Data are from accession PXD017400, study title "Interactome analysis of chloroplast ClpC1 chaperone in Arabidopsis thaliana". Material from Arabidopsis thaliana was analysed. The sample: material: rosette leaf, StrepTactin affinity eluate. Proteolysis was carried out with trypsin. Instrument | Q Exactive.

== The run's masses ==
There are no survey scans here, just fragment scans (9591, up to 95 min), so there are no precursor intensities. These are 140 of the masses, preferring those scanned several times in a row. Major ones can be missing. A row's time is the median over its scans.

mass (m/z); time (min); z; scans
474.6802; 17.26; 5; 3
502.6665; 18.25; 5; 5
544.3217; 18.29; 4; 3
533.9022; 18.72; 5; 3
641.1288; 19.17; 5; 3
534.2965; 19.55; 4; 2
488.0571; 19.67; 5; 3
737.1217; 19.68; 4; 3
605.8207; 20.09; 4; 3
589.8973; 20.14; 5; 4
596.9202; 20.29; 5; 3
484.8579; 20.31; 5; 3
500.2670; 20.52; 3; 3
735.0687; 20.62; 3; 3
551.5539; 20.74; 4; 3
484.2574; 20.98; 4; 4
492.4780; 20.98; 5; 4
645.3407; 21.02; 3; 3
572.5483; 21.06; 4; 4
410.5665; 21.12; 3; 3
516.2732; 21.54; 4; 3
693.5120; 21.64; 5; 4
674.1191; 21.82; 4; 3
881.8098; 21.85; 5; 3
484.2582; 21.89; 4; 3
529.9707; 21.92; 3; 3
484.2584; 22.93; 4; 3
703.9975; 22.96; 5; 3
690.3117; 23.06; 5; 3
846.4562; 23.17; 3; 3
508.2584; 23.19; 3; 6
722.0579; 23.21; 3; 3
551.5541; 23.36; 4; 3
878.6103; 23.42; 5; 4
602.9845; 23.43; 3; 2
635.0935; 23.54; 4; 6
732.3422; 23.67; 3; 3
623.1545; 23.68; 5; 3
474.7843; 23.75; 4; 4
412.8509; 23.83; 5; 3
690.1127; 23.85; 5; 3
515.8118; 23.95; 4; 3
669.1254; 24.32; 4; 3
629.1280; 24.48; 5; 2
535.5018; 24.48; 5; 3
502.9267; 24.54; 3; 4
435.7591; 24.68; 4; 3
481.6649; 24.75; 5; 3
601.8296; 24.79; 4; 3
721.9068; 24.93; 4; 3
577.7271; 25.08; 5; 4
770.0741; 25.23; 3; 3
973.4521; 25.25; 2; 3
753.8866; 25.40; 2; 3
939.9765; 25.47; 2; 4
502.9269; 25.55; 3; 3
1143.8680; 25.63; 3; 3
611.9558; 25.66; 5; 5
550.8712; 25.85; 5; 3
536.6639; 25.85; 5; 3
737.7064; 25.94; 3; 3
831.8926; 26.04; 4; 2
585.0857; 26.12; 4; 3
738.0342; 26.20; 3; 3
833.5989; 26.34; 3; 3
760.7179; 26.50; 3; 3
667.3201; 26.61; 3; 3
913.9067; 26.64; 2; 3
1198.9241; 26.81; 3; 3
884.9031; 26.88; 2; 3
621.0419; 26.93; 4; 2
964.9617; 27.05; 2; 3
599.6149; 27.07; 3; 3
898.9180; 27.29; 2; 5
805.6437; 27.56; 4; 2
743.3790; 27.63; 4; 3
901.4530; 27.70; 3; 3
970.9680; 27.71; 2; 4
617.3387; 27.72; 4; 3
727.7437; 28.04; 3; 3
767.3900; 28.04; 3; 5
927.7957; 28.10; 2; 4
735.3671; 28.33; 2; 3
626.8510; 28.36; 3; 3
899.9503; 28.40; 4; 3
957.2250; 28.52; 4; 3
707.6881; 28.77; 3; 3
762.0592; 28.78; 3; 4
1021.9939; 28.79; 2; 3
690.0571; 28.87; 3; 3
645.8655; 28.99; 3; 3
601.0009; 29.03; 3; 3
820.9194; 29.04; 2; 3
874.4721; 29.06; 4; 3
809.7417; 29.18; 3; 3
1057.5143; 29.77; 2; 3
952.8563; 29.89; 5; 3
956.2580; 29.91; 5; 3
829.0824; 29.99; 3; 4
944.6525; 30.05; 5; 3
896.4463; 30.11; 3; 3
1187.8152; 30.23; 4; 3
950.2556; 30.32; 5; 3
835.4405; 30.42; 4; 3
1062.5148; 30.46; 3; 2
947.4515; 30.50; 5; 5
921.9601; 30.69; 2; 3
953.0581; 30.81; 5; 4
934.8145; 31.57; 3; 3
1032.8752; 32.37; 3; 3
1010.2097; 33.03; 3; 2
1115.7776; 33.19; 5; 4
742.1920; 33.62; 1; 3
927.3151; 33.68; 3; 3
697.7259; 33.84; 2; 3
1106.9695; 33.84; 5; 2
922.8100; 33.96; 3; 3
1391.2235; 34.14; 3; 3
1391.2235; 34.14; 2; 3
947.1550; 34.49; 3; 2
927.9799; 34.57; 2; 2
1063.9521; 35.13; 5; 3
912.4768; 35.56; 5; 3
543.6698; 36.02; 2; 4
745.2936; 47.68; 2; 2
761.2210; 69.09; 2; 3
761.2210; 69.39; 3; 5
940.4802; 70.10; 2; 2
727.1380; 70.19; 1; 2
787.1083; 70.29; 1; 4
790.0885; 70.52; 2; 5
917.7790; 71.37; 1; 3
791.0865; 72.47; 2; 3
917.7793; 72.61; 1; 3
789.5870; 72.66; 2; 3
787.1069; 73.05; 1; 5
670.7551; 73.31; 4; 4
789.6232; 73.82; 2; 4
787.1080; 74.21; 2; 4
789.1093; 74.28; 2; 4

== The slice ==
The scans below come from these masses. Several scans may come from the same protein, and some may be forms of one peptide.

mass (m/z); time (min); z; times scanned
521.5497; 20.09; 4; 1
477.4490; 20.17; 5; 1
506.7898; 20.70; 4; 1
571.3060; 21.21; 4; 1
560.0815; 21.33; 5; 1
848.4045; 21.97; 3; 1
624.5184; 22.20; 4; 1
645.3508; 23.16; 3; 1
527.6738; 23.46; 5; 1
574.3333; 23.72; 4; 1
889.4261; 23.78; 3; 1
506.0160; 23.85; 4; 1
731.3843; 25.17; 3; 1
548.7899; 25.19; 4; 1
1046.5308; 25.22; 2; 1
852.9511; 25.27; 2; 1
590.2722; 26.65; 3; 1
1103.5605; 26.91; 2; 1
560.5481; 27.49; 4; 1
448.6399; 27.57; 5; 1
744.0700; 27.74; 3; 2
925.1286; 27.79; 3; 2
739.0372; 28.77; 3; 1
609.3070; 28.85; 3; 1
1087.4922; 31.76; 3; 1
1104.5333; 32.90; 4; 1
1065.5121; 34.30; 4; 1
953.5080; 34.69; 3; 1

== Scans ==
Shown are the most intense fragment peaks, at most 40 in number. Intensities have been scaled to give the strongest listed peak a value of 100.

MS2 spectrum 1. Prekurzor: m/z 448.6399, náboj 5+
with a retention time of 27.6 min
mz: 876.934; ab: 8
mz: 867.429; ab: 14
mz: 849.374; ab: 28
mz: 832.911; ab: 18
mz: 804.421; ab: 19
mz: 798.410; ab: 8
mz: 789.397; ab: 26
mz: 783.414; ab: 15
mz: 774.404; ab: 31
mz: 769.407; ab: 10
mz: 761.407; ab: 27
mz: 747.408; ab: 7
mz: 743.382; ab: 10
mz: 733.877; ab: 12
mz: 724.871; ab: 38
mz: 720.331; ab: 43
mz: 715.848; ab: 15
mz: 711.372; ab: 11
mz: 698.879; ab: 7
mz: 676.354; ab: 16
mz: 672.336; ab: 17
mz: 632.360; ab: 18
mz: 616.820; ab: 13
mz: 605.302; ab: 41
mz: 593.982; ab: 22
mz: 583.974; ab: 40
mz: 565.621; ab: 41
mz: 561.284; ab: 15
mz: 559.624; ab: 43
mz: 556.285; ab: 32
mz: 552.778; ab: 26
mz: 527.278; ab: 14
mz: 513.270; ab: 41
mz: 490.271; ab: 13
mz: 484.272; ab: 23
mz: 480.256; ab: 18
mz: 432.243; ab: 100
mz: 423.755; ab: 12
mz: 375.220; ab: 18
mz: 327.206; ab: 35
Shortlist:
1. ARVYDDEVRKFVESLGVEK [0.99]
From: Ribulose bisphosphate carboxylase/oxygenase activase, chloroplastic (RCA, P10896)
Peak annotations:
432.24 → y4
720.33 → b6
605.30 → b5
565.62 → b14(3+)
583.97 → y15(3+)
849.37 → b7
761.41 → y7
552.78 → b9(2+)
804.42 → b13(2+)
375.22 → y3
632.36 → y6
616.82 → b10(2+)
490.27 → b4
743.38 → y7-H2O

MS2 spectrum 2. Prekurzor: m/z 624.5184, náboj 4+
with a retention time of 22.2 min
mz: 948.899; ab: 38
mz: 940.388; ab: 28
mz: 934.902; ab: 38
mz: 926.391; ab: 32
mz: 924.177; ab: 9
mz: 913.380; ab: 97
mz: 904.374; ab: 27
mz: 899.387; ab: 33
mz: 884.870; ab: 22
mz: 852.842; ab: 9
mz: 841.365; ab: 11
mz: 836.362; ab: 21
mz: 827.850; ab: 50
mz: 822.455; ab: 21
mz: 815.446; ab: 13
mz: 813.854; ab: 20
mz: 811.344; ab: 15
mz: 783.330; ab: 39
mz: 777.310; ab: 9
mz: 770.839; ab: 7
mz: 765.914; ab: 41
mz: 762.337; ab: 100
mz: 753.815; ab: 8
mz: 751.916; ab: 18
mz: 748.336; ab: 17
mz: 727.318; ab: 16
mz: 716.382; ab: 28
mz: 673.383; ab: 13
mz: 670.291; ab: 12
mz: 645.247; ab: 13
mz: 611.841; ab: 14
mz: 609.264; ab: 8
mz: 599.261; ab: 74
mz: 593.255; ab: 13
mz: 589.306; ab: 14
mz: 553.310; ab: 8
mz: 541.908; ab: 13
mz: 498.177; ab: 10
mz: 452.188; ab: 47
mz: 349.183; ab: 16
Shortlist:
1. FGDENERSRAMTEMNGAFCSSR [0.90]
From: Polyadenylate-binding protein RBP47A (RBP47A, F4I3B3)
Peak annotations:
762.34 → b13(2+)
913.38 → b16(2+)
599.26 → y5
827.85 → b14(2+)
452.19 → y4
783.33 → y21(3+)
948.90 → b17(2+)
940.39 → b17-NH3(2+)
904.37 → b16-H2O(2+)
884.87 → b15(2+)
727.32 → y7
349.18 → y3
670.29 → y6
841.37 → y8
753.82 → b13-NH3(2+)

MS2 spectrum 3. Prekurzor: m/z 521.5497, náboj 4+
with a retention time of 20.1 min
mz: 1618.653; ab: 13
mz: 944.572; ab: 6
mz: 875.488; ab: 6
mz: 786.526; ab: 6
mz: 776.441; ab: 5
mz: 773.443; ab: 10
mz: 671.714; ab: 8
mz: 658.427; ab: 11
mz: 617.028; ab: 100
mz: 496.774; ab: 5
Shortlist:
1. AYGGVVRGLHESAKLIEKR [0.60]
From: Small ribosomal subunit protein eS12y (RPS12C, Q9SKZ3), if the peptide is right
Peak annotations:
617.03 → y17(3+)
658.43 → y5
786.53 → y6
944.57 → y8
496.77 → b10-H2O(2+)

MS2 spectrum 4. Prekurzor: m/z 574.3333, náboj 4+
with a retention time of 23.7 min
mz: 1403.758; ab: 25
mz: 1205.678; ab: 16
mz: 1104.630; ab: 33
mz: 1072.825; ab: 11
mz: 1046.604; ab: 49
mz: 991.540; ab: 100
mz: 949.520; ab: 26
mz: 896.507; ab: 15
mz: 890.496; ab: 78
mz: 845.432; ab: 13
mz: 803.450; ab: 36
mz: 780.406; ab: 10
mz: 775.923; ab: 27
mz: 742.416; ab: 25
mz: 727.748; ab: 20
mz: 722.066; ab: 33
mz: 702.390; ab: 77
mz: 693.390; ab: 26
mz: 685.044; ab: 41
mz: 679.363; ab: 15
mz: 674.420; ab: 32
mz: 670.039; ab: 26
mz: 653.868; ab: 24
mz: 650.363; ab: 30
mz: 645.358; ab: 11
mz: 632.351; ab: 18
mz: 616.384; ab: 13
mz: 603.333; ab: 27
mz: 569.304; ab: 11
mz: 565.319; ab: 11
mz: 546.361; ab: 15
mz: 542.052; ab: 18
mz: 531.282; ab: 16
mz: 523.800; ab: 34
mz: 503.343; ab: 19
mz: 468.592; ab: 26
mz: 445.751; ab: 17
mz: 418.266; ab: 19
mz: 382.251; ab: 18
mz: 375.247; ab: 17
Shortlist:
1. IKFNIKFPTTLTSEQKTGLK [0.99]
From: At2g20550 (At2g20550, Q9SIL4)
Peak annotations:
991.54 → y9
890.50 → y8
702.39 → y13(2+)
685.04 → y18(3+)
803.45 → y7
1104.63 → y10
674.42 → y6
775.92 → y14(2+)
603.33 → y11(2+)
468.59 → y13(3+)
693.39 → y13-H2O(2+)
1403.76 → y13
653.87 → y12(2+)
727.75 → y19(3+)
418.27 → y4
445.75 → y8(2+)
1205.68 → y11
896.51 → y16(2+)
546.36 → y5
616.38 → b5
645.36 → y12-NH3(2+)

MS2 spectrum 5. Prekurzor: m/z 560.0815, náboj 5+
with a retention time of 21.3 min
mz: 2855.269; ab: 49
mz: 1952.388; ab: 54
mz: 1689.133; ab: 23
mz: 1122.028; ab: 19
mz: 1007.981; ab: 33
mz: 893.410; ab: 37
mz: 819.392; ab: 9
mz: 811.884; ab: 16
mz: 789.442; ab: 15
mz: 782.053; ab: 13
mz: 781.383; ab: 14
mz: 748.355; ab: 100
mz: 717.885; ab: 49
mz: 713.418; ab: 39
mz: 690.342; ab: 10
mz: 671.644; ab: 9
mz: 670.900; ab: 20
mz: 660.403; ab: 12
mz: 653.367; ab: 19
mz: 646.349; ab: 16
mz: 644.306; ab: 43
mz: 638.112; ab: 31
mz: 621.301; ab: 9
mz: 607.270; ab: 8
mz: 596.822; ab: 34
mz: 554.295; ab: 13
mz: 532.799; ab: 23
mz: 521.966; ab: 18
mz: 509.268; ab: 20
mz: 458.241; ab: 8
Shortlist:
1. NIVQVPMTKYSTFPHRSEGDYGAAK [0.90]
From: Small ribosomal subunit protein uS5c (rps5, P93014)
Peak annotations:
748.36 → y20(3+)
644.31 → y12(2+)
893.41 → y16(2+)
1007.98 → y18(2+)
509.27 → y5
1122.03 → y20(2+)
811.88 → y15(2+)
781.38 → y21(3+)
621.30 → internal-PMTKY
607.27 → y6-NH3
458.24 → internal-PMTK

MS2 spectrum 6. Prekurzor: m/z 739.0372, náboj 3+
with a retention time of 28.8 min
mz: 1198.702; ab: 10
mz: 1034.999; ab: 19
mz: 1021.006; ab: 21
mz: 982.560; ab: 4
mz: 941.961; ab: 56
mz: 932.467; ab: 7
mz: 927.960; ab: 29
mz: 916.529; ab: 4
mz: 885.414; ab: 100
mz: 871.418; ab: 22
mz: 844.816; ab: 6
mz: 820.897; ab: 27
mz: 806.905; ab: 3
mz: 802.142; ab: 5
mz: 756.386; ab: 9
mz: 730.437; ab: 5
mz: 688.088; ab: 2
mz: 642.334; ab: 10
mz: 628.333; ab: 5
Shortlist:
1. [Gln->pyro-Glu]-QFRDVAQERGIPMEELWK [0.90]
From: Small ribosomal subunit protein uS5c (rps5, P93014)
Peak annotations:
885.41 → b15(2+)
941.96 → b16(2+)
820.90 → b14(2+)
1035.00 → b17(2+)
642.33 → b11(2+)
756.39 → b13(2+)
932.47 → y7

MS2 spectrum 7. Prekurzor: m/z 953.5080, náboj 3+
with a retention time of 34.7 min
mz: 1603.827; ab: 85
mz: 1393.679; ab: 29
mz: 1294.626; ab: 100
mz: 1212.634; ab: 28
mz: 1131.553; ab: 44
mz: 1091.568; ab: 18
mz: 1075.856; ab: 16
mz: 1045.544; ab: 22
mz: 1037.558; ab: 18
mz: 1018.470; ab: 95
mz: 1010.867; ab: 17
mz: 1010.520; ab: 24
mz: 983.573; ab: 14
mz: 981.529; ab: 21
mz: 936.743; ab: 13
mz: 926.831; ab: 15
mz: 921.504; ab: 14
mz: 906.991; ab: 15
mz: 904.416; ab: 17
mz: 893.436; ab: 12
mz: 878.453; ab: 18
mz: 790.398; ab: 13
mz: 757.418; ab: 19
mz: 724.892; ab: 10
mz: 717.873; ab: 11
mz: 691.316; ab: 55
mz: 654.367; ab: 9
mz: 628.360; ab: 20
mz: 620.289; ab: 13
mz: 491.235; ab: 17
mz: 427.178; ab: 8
Shortlist:
1. IAKDVTELIGNTPLVYLNNVAEGCVGR [0.99]
From: Cysteine synthase 1 (OASA1, P47998)
Peak annotations:
1294.63 → y12
1018.47 → y10
1603.83 → y15
691.32 → y7
1131.55 → y11
1393.68 → y13
628.36 → b6
757.42 → b7
491.24 → y5
904.42 → y9
983.57 → b9
790.40 → y8
620.29 → y6
724.89 → b14-NH3(2+)

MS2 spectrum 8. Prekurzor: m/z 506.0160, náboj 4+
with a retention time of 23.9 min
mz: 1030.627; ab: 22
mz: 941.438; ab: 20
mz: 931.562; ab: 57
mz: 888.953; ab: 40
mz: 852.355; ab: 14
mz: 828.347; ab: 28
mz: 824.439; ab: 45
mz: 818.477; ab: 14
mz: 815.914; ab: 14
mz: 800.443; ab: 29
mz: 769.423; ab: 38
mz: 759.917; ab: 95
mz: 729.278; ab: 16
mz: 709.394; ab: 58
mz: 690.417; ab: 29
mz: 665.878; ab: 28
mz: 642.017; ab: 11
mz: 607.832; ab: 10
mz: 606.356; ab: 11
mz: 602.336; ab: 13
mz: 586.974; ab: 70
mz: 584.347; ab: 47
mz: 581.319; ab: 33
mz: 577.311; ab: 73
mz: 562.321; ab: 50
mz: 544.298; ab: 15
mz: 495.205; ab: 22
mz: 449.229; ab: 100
Shortlist:
1. MIEETSYHVLQKITGSGK [0.99]
From: UPF0496 protein At3g28290 (At3g28290, P0DI78)
Peak annotations:
759.92 → y14(2+)
709.39 → y13(2+)
931.56 → y9
562.32 → y6
584.35 → y11(2+)
824.44 → y15(2+)
888.95 → y16(2+)
690.42 → y7
665.88 → y12(2+)
1030.63 → y10
818.48 → y8

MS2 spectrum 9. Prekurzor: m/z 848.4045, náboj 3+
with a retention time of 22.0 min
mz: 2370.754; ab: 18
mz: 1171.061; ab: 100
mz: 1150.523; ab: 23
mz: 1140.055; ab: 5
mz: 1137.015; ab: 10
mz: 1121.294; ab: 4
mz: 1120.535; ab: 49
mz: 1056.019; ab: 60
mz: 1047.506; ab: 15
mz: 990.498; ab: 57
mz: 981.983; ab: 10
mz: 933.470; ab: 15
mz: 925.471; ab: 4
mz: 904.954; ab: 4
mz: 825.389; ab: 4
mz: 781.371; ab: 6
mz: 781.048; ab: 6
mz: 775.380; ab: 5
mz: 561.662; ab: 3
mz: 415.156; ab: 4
Shortlist:
1. AMTEMNGAFC[Carbamidomethyl]SSRQMRVGIATPK [0.90]
From: Polyadenylate-binding protein RBP47A (RBP47A, F4I3B3)
Peak annotations:
1171.06 → y21(2+)
1056.02 → y19(2+)
990.50 → y18(2+)
1120.54 → y20(2+)
1150.52 → b21(2+)
933.47 → y17(2+)
1047.51 → y19-NH3(2+)
981.98 → y18-NH3(2+)
781.05 → y21(3+)
904.95 → y16(2+)

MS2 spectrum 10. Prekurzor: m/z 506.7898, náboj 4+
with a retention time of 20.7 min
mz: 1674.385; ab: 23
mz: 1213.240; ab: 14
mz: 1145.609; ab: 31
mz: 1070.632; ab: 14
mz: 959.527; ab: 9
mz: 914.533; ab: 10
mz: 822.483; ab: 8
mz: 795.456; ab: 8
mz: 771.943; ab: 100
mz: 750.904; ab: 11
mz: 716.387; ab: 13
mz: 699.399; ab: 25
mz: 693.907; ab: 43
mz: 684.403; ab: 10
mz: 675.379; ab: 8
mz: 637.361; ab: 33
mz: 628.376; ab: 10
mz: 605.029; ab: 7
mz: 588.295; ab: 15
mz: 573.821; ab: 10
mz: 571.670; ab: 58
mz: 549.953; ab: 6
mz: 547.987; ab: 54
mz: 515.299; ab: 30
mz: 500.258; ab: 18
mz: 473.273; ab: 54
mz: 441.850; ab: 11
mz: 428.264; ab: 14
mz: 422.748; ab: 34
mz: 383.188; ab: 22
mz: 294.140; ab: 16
Shortlist:
1. [Gln->pyro-Glu]-QTVAVGVIKSVDKKDPTGAK [0.99]
From: Elongation factor 1-alpha 1 (A1, P0DH99)
Peak annotations:
771.94 → y15(2+)
571.67 → y17(3+)
547.99 → y16(3+)
473.27 → y5
693.91 → y13(2+)
422.75 → y8(2+)
637.36 → y12(2+)
1145.61 → y11
383.19 → b4
294.14 → b3-H2O
588.30 → y6
716.39 → y7
959.53 → y9
675.38 → parent(3+)

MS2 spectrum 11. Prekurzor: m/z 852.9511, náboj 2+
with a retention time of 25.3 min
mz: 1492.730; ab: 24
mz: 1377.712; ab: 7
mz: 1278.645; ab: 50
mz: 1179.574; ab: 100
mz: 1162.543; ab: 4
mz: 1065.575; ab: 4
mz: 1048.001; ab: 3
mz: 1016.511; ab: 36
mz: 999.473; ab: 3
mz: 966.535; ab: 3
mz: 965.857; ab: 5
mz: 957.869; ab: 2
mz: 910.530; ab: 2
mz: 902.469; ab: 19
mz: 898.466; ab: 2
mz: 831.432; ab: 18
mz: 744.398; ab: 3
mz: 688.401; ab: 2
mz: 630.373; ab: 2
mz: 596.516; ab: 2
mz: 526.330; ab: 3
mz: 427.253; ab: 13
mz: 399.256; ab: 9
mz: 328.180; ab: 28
Shortlist:
1. VLDVVYNASNNELVR [0.99]
From: Small ribosomal subunit protein eS8z (RPS8A, Q93VG5)
Peak annotations:
1179.57 → y10
1278.65 → y11
1016.51 → y9
1492.73 → y13
902.47 → y8
831.43 → y7
427.25 → b4
1377.71 → y12
1162.54 → y10-NH3
744.40 → y6
999.47 → y9-NH3
526.33 → b5

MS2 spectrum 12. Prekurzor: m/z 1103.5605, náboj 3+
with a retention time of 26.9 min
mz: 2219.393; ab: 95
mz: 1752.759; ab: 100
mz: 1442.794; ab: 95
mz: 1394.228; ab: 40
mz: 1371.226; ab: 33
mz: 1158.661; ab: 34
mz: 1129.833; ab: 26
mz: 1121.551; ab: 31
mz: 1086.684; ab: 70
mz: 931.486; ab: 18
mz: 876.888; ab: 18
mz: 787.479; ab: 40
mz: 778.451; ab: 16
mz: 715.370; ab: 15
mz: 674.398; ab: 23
Shortlist:
1. GC[Carbamidomethyl]GFVQFANRQSAEEAIGNLNGTVIGKNTVR with an M+1 precursor [0.60]
From: Polyadenylate-binding protein RBP47A (RBP47A, F4I3B3), if the peptide is right
Peak annotations:
1752.76 → b16
1442.79 → y14
787.48 → y7
1394.23 → y26(2+)
1158.66 → y11
674.40 → y6
876.89 → b16(2+)
778.45 → y15(2+)

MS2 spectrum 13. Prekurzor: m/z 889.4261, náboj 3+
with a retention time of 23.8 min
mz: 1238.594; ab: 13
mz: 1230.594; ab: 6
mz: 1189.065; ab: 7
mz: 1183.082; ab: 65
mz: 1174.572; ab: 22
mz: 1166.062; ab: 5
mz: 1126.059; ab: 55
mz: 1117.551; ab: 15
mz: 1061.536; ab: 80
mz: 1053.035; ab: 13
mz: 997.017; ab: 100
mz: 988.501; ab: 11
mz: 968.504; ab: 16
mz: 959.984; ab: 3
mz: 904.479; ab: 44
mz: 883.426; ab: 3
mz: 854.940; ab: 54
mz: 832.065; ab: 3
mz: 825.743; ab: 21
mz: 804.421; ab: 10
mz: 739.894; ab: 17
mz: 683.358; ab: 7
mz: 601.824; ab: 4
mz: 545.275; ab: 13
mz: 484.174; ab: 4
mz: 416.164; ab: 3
Shortlist:
1. [Acetyl]-MQNEEGQVTELYIPRKC[Carbamidomethyl]SATNR [0.99]
From: Small ribosomal subunit protein eS21y (RPS21C, Q3E902)
Peak annotations:
997.02 → y17(2+)
1061.54 → y18(2+)
1183.08 → y20(2+)
1126.06 → y19(2+)
854.94 → y14(2+)
904.48 → y15(2+)
1174.57 → y20-NH3(2+)
739.89 → y12(2+)
968.50 → y16(2+)
1117.55 → y19-NH3(2+)
1053.04 → y18-NH3(2+)
545.28 → y9(2+)
1238.59 → y21-NH3(2+)
988.50 → y17-NH3(2+)
804.42 → y13(2+)
683.36 → y11(2+)
601.82 → y10(2+)
959.98 → y16-NH3(2+)
416.16 → b3
883.43 → parent-H2O(3+)

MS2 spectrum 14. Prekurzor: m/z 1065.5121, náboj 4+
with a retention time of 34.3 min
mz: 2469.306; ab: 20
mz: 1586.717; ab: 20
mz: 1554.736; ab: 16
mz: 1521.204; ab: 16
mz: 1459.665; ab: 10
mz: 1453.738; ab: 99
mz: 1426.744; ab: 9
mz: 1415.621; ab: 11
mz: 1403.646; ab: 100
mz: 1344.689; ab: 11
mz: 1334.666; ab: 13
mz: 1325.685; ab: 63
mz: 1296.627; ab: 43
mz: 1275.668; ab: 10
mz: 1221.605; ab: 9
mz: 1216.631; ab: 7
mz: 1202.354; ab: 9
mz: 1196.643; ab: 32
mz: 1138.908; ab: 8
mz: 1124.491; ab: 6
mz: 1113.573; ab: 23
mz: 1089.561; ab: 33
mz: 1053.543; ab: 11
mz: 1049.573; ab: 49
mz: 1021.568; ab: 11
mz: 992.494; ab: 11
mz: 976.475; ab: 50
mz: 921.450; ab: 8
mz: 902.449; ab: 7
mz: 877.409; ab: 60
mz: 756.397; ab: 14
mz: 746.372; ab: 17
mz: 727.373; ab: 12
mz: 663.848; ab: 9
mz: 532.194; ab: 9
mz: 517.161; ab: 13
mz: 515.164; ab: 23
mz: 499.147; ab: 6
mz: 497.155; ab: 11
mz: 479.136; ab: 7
Shortlist:
1. LVNSREGPPVFEQPEMTYEKLMEYGNMLVMEQENVK [0.90]
From: Ribulose bisphosphate carboxylase/oxygenase activase, chloroplastic (RCA, P10896)
Peak annotations:
1403.65 → y23(2+)
1453.74 → b13
1325.69 → b12
877.41 → y7
976.48 → y8
1049.57 → b10
1089.56 → y9
1196.64 → b11
746.37 → y6
1554.74 → y13
756.40 → b7
1334.67 → y11
727.37 → b13(2+)
902.45 → b23(3+)

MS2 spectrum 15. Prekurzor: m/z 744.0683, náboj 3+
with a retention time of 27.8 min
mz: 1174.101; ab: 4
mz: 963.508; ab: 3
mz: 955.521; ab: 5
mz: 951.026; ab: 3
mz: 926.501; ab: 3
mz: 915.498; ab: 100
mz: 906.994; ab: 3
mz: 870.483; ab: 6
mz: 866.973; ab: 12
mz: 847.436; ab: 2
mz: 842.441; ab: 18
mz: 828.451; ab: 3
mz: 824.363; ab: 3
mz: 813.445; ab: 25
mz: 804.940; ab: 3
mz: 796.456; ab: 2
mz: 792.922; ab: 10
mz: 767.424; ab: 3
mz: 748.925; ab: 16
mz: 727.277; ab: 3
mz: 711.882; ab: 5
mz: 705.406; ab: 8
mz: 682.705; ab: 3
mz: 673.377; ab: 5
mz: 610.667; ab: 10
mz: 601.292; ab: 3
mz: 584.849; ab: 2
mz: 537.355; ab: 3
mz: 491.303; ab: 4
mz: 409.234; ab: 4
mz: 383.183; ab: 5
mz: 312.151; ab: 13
Shortlist: unassigned

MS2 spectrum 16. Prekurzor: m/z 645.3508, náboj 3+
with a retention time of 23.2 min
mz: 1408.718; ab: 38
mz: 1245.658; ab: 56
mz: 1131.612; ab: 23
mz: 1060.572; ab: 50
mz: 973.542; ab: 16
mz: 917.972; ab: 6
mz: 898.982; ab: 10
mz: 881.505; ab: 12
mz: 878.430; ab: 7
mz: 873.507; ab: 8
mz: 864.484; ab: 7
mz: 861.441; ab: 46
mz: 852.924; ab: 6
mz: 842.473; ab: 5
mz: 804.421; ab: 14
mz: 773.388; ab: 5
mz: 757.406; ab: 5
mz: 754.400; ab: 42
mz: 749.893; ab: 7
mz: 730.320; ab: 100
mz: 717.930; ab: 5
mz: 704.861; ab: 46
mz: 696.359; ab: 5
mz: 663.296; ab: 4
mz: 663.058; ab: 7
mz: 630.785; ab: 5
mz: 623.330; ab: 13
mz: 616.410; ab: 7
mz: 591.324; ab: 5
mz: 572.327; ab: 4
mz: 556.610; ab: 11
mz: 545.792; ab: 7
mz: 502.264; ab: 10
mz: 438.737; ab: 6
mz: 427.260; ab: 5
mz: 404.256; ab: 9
Compared with scan 11, this peptide measures about 229.14 Da heavier. Recurring here: scan 11's b4. Shifted by that mass: scan 11's y6 to 973.54 (y8 here), y7 to 1060.57 (y9 here), y8 to 1131.61 (y10 here), y9 to 1245.66 (y11 here), y10 to 1408.72 (y12 here).
Shortlist:
1. VLDVVYNASNNELVRTK [0.99]
From: Small ribosomal subunit protein eS8z (RPS8A, Q93VG5)
Peak annotations:
1245.66 → y11
1060.57 → y9
861.44 → y15(2+)
704.86 → y12(2+)
754.40 → y13(2+)
1408.72 → y12
1131.61 → y10
973.54 → y8
623.33 → y11(2+)
404.26 → y3
616.41 → y5
852.92 → y15-NH3(2+)
917.97 → y16(2+)
427.26 → b4
842.47 → y7-NH3
696.36 → y12-NH3(2+)

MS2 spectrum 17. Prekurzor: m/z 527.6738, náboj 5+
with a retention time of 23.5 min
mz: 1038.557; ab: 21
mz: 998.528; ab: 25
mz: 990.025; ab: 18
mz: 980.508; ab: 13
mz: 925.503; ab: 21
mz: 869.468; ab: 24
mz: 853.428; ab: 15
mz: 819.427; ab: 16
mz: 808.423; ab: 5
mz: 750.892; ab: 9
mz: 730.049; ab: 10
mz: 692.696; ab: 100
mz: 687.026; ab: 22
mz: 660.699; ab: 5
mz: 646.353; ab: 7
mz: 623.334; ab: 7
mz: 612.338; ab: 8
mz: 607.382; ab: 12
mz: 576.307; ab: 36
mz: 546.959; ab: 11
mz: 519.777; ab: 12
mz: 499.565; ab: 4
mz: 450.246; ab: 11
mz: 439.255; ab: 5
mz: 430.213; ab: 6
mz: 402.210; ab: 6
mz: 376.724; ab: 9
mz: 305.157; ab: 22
Shortlist:
1. AGGFPEPEIVHYNPKEFDFGKKK [0.90]
From: Chloroplast stem-loop binding protein of 41 kDa b, chloroplastic (CSP41B, Q9SA52)
Peak annotations:
692.70 → y17(3+)
998.53 → y8
1038.56 → y17(2+)
925.50 → y15(2+)
990.03 → y16(2+)
819.43 → y13(2+)
980.51 → y8-H2O
607.38 → y5
750.89 → y12(2+)
612.34 → y10(2+)
430.21 → b5
439.26 → internal-PEIV

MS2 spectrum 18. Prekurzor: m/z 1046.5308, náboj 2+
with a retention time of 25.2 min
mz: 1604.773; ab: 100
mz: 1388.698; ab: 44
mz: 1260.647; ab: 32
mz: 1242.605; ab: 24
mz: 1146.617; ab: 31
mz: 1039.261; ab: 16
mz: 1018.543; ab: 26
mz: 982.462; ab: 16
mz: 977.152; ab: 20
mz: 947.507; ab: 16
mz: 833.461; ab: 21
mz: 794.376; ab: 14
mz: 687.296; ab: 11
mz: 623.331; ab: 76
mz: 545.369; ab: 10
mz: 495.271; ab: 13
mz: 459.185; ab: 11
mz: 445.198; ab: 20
Shortlist:
1. IMIHQPLGGAQGGQTDIDIQ [0.90]
From: ATP-dependent Clp protease proteolytic subunit 5, chloroplastic (CLPP5, Q9S834)
Peak annotations:
1604.77 → b16
623.33 → b5
1388.70 → b14
1260.65 → b13
1018.54 → b10
833.46 → b7
947.51 → b9
794.38 → b16-NH3(2+)
495.27 → b4

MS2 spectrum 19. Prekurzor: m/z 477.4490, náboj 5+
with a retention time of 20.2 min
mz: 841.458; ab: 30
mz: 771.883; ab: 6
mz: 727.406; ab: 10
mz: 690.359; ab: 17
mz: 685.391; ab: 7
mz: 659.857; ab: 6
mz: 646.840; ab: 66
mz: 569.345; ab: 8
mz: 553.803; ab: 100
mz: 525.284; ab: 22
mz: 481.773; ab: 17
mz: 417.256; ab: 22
Shortlist:
1. ALRLDTGNYSWGSEATTRKTR [0.90]
From: Small ribosomal subunit protein eS8z (RPS8A, Q93VG5)
Peak annotations:
553.80 → y10(2+)
646.84 → y11(2+)
841.46 → b8
417.26 → y7(2+)
525.28 → y9(2+)
481.77 → y8(2+)
690.36 → y12(2+)
727.41 → b7
569.35 → b5
771.88 → y13(2+)

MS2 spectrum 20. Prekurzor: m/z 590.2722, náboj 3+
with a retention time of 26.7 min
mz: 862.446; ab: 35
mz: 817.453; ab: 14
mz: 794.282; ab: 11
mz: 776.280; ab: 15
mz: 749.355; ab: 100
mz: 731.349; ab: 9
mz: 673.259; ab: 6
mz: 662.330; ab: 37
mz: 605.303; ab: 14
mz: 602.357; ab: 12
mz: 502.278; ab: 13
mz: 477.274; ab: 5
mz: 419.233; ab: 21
Shortlist:
1. RDFSRSDSSVSEDGPK [0.60]
From: SAP domain-containing protein (C24_LOCUS20727, A0A5S9Y107), if the peptide is right
Peak annotations:
749.36 → b6
662.33 → b5
731.35 → y7

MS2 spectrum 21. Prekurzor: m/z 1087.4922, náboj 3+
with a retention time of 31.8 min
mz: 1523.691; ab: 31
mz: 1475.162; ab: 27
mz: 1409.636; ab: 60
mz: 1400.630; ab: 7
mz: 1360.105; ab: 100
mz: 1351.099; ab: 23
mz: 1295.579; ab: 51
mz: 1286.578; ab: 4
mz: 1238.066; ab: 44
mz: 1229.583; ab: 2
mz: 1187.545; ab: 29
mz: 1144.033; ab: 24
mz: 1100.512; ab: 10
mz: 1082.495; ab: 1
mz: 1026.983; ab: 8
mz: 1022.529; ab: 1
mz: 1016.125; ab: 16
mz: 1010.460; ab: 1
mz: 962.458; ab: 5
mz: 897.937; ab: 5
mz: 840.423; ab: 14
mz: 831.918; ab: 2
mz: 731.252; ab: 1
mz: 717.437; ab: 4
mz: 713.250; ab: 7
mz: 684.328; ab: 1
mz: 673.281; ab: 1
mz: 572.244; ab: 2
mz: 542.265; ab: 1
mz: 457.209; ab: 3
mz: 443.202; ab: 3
Shortlist:
1. [Acetyl]-ATPMVEDTSSFEEDQLASMSTEDITRATR [0.99]
From: 26S proteasome regulatory subunit 6A homolog A (RPT5A, Q9SEI2)
Peak annotations:
1360.11 → y24(2+)
1409.64 → y25(2+)
1295.58 → y23(2+)
1238.07 → y22(2+)
1523.69 → y27(2+)
1187.55 → y21(2+)
1475.16 → y26(2+)
1144.03 → y20(2+)
1351.10 → y24-H2O(2+)
1016.13 → y27(3+)
840.42 → y15(2+)
1100.51 → y19(2+)
1026.98 → y18(2+)
1400.63 → y25-H2O(2+)
962.46 → y17(2+)
897.94 → y16(2+)
1286.58 → y23-H2O(2+)
717.44 → y6
443.20 → b4
457.21 → internal-PMVE
831.92 → y15-NH3(2+)
542.27 → b5
684.33 → y12(2+)

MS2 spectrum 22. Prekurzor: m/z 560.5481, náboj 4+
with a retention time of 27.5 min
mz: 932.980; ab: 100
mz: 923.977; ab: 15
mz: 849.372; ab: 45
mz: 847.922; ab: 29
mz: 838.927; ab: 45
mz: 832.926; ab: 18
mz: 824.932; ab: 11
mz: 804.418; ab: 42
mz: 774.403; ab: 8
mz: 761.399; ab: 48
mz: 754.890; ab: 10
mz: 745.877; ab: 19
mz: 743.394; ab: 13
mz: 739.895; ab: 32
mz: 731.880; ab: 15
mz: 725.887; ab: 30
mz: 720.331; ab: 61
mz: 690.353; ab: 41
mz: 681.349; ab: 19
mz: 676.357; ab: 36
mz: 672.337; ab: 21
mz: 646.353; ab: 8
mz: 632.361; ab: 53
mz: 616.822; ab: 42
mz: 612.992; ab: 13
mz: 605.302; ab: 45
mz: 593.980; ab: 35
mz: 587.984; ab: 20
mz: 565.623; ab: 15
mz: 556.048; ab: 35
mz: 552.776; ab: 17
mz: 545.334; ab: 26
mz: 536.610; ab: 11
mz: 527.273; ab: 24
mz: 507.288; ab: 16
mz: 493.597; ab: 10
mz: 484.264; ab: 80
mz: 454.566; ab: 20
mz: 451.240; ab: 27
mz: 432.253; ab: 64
Same neutral mass as scan 1, at another charge and at about the same time. Shared peaks include that scan's b7, b9(2+), b10(2+), b13(2+), b14(3+), y4, y6 and y7.
Shortlist:
1. ARVYDDEVRKFVESLGVEK [0.99]
From: Ribulose bisphosphate carboxylase/oxygenase activase, chloroplastic (RCA, P10896)
Peak annotations:
932.98 → b16(2+)
432.25 → y4
720.33 → b6
632.36 → y6
761.40 → y7
605.30 → b5
838.93 → b14-H2O(2+)
849.37 → b7
804.42 → b13(2+)
616.82 → b10(2+)
690.35 → b11(2+)
556.05 → parent-H2O(4+)
739.90 → b12(2+)
847.92 → b14(2+)
545.33 → y5
681.35 → b11-H2O(2+)
552.78 → b9(2+)
507.29 → y13(3+)
565.62 → b14(3+)
923.98 → b16-H2O(2+)
743.39 → y7-H2O
536.61 → b13(3+)
493.60 → b12(3+)

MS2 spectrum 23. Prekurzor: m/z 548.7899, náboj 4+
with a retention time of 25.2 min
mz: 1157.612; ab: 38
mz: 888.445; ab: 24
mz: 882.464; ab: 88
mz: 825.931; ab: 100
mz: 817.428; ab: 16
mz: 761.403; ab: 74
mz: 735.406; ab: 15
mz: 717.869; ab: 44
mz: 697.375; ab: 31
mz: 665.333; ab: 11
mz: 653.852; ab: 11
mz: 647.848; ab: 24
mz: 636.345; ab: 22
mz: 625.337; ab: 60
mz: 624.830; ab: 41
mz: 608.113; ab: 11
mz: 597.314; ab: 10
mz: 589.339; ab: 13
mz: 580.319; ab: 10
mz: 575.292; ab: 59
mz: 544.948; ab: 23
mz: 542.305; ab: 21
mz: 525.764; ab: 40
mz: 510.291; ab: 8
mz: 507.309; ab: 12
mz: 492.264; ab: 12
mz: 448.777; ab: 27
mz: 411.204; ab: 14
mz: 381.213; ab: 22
Shortlist:
1. TGAAQIEGGIHGLVSYEKKSF [0.90]
From: Inosine-5'-monophosphate dehydrogenase 2 (At1g16350, Q9SA34)
Peak annotations:
825.93 → y15(2+)
882.46 → y16(2+)
761.40 → y14(2+)
1157.61 → y10
888.45 → y7
647.85 → y11(2+)
381.21 → y3
817.43 → y15-NH3(2+)
411.20 → b5-H2O

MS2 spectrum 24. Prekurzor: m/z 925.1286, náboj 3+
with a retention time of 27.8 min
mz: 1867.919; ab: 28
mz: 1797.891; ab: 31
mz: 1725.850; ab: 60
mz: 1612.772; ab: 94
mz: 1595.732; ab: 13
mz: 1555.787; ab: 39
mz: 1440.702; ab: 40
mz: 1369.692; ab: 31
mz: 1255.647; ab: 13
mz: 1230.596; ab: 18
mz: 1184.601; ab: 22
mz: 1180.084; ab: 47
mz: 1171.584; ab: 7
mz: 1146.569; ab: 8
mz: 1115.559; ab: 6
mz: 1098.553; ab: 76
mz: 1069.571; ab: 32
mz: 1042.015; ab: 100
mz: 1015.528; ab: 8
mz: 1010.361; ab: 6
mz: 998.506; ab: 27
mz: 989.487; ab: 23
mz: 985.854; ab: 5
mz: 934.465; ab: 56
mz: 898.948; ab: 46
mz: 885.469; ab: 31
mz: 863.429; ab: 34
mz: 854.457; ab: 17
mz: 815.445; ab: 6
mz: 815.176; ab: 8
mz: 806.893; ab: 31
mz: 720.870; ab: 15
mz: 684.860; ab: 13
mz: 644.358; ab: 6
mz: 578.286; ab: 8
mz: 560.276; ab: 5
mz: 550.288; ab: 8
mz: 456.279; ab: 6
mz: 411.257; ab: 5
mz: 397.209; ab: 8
Shortlist:
1. LAETYLSQAALGDANADAIGRGTFYGK [0.99]
From: Ribulose bisphosphate carboxylase/oxygenase activase, chloroplastic (RCA, P10896)
Peak annotations:
1042.02 → y21(2+)
1612.77 → y16
1098.55 → y22(2+)
1725.85 → y17
934.47 → y19(2+)
1180.08 → y23(2+)
898.95 → y18(2+)
1440.70 → y14
863.43 → y17(2+)
1069.57 → y10
885.47 → y8
1369.69 → y13
806.89 → y16(2+)
1867.92 → y19
998.51 → y20(2+)
989.49 → y20-H2O(2+)
1184.60 → y11
1230.60 → y24(2+)
720.87 → y14(2+)
1595.73 → y16-NH3
1255.65 → y12
550.29 → a5
397.21 → b4-H2O
578.29 → b5
1171.58 → y23-NH3(2+)
560.28 → b5-H2O

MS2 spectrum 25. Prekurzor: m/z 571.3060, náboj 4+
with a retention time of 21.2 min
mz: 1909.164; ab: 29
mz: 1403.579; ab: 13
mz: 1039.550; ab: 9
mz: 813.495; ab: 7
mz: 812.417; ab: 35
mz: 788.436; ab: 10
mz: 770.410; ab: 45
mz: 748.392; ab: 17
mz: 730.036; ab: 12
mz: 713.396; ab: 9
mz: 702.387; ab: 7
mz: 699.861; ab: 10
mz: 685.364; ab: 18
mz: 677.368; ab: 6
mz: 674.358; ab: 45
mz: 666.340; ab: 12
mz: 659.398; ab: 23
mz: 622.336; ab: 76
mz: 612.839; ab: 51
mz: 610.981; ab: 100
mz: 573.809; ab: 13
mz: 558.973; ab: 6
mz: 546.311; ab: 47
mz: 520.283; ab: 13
Shortlist:
1. TQRGIEKPEPPNFEIGWKR [0.90]
From: Protein CHLORORESPIRATORY REDUCTION 41, chloroplastic (CRR41, Q9C685)
Peak annotations:
622.34 → y10(2+)
546.31 → y4
674.36 → b12(2+)
812.42 → b14(2+)
659.40 → y5
685.36 → b6
520.28 → b9(2+)
573.81 → y9(2+)
788.44 → y6
1039.55 → b9

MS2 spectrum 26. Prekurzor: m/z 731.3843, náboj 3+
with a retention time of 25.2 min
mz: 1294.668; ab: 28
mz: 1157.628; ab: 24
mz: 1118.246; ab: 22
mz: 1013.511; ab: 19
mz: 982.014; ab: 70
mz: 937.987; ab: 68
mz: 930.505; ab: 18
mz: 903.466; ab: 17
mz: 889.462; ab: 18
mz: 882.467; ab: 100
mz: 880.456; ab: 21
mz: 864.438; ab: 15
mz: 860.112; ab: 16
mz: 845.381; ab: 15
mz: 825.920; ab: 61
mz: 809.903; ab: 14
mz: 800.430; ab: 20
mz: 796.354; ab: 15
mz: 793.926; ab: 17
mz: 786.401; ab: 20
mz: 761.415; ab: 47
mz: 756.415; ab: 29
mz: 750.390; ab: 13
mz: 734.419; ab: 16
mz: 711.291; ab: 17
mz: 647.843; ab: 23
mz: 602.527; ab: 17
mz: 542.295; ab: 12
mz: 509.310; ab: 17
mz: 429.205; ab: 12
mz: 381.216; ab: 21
Same neutral mass as scan 23, at another charge and at about the same time. The peaks in common include scan 23's y3, y10, y11(2+), y14(2+), y15(2+) and y16(2+).
Shortlist:
1. TGAAQIEGGIHGLVSYEKKSF [0.90]
From: Inosine-5'-monophosphate dehydrogenase 2 (At1g16350, Q9SA34)
Peak annotations:
882.47 → y16(2+)
982.01 → y18(2+)
937.99 → y17-NH3(2+)
825.92 → y15(2+)
761.42 → y14(2+)
1294.67 → y11
1157.63 → y10
647.84 → y11(2+)
381.22 → y3
880.46 → b10-H2O
509.31 → y4
542.30 → b6
429.21 → b5

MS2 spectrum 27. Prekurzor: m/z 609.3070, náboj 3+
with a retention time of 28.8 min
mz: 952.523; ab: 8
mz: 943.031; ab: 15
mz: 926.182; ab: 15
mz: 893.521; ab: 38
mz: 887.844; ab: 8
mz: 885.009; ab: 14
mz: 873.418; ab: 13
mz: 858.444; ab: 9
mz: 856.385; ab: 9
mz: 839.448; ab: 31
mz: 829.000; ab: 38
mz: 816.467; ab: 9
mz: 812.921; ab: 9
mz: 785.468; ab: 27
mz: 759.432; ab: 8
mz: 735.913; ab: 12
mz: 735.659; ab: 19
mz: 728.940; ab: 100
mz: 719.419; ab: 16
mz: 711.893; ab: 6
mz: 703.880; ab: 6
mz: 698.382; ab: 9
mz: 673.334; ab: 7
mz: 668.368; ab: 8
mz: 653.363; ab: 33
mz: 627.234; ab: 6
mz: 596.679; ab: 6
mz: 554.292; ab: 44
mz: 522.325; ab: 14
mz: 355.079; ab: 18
Shortlist:
1. GGSGGDDVKTLWVGDLLH [0.90]
From: Polyadenylate-binding protein RBP47A (RBP47A, F4I3B3)
Peak annotations:
554.29 → y5
653.36 → y6
839.45 → y7
812.92 → y15(2+)
698.38 → y12(2+)
856.39 → b10-H2O
952.52 → y8
627.23 → b8-H2O

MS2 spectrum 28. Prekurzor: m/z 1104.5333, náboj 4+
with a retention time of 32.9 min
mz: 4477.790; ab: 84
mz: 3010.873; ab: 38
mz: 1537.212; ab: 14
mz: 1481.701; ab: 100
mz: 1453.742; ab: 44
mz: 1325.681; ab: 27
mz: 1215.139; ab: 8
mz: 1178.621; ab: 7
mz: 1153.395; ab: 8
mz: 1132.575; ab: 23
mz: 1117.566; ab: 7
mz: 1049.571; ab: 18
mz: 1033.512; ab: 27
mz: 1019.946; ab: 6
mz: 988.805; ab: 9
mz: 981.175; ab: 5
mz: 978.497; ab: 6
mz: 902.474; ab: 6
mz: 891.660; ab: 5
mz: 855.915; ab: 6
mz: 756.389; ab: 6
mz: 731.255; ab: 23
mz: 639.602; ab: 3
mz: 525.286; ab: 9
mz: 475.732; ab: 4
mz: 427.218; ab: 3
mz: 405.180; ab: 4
Compared with scan 14, this peptide measures about 156.08 Da heavier. Shared peaks include scan 14's b7, b10, b12 and b13. Shifted by that mass, divided by the ion's charge: scan 14's y6 to 902.47 (y7 here), y7 to 1033.51 (y8 here), y8 to 1132.58 (y9 here), y23(2+) to 1481.70 (y24(2+) here).
Shortlist:
1. LVNSREGPPVFEQPEMTYEKLMEYGNMLVMEQENVKR [0.60]
From: Ribulose bisphosphate carboxylase/oxygenase activase, chloroplastic (RCA, P10896), if the peptide is right
Peak annotations:
1481.70 → y24(2+)
1453.74 → b13
1325.68 → b12
1033.51 → y8
1132.58 → y9
1049.57 → b10
1537.21 → y25-NH3(2+)
525.29 → b10(2+)
1178.62 → b11-H2O
902.47 → y7
855.92 → y14(2+)
756.39 → b7

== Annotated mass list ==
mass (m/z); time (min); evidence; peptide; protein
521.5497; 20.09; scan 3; AYGGVVRGLHESAKLIEKR (uncertain); RPS12C, if the peptide is right
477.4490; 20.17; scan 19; ALRLDTGNYSWGSEATTRKTR; RPS8A
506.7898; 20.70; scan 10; [Gln->pyro-Glu]-QTVAVGVIKSVDKKDPTGAK; A1
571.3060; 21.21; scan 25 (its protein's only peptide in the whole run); TQRGIEKPEPPNFEIGWKR; CRR41 (rests on one peptide)
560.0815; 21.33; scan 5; NIVQVPMTKYSTFPHRSEGDYGAAK; rps5
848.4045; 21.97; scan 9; AMTEMNGAFC[Carbamidomethyl]SSRQMRVGIATPK; RBP47A
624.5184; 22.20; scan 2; FGDENERSRAMTEMNGAFCSSR; RBP47A
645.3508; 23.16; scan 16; VLDVVYNASNNELVRTK; RPS8A
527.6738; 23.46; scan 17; AGGFPEPEIVHYNPKEFDFGKKK; CSP41B
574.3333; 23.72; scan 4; IKFNIKFPTTLTSEQKTGLK; At2g20550 (Q9SIL4)
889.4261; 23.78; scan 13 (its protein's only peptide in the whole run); [Acetyl]-MQNEEGQVTELYIPRKC[Carbamidomethyl]SATNR; RPS21C (rests on one peptide)
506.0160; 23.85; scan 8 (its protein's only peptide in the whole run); MIEETSYHVLQKITGSGK; At3g28290 (rests on one peptide)
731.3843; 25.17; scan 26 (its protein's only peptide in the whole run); TGAAQIEGGIHGLVSYEKKSF; At1g16350 (rests on one peptide)
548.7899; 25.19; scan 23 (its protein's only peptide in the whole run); TGAAQIEGGIHGLVSYEKKSF; At1g16350 (rests on one peptide)
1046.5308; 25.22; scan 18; IMIHQPLGGAQGGQTDIDIQ; CLPP5
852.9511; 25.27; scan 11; VLDVVYNASNNELVR; RPS8A
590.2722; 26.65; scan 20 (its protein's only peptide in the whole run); RDFSRSDSSVSEDGPK (uncertain); SAP domain-containing protein (A0A5S9Y107), if the peptide is right (rests on one peptide)
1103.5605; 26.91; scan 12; GC[Carbamidomethyl]GFVQFANRQSAEEAIGNLNGTVIGKNTVR with an M+1 precursor (uncertain); RBP47A, if the peptide is right
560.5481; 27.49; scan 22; ARVYDDEVRKFVESLGVEK; RCA
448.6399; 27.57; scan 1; ARVYDDEVRKFVESLGVEK; RCA
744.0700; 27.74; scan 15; no label; -
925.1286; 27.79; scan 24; LAETYLSQAALGDANADAIGRGTFYGK; RCA
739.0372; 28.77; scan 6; [Gln->pyro-Glu]-QFRDVAQERGIPMEELWK; rps5
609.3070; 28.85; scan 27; GGSGGDDVKTLWVGDLLH; RBP47A
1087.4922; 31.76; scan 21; [Acetyl]-ATPMVEDTSSFEEDQLASMSTEDITRATR; RPT5A
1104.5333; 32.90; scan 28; LVNSREGPPVFEQPEMTYEKLMEYGNMLVMEQENVKR (uncertain); RCA, if the peptide is right
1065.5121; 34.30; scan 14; LVNSREGPPVFEQPEMTYEKLMEYGNMLVMEQENVK; RCA
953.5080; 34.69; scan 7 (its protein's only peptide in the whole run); IAKDVTELIGNTPLVYLNNVAEGCVGR; OASA1 (rests on one peptide)

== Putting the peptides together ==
- Scans 1, 14, 22 and 24: 3 peptides of Ribulose bisphosphate carboxylase/oxygenase activase, chloroplastic (RCA, P10896). These scans cover residues 350-368, 373-408 and 412-438 of its 474 residues. Scan 28 may belong here too.
- Scans 2, 9 and 27: 3 peptides of Polyadenylate-binding protein RBP47A (RBP47A, F4I3B3). These scans cover residues 111-128 and 262-293 of its 445 residues. Scan 12 may belong here too.
- Scans 5 and 6: 2 peptides of Small ribosomal subunit protein uS5c (rps5, P93014). These scans cover residues 206-230 and 286-303 of its 303 residues.
- Scans 11, 16 and 19: 3 peptides of Small ribosomal subunit protein eS8z (RPS8A, Q93VG5). These scans cover residues 58-95 of its 222 residues.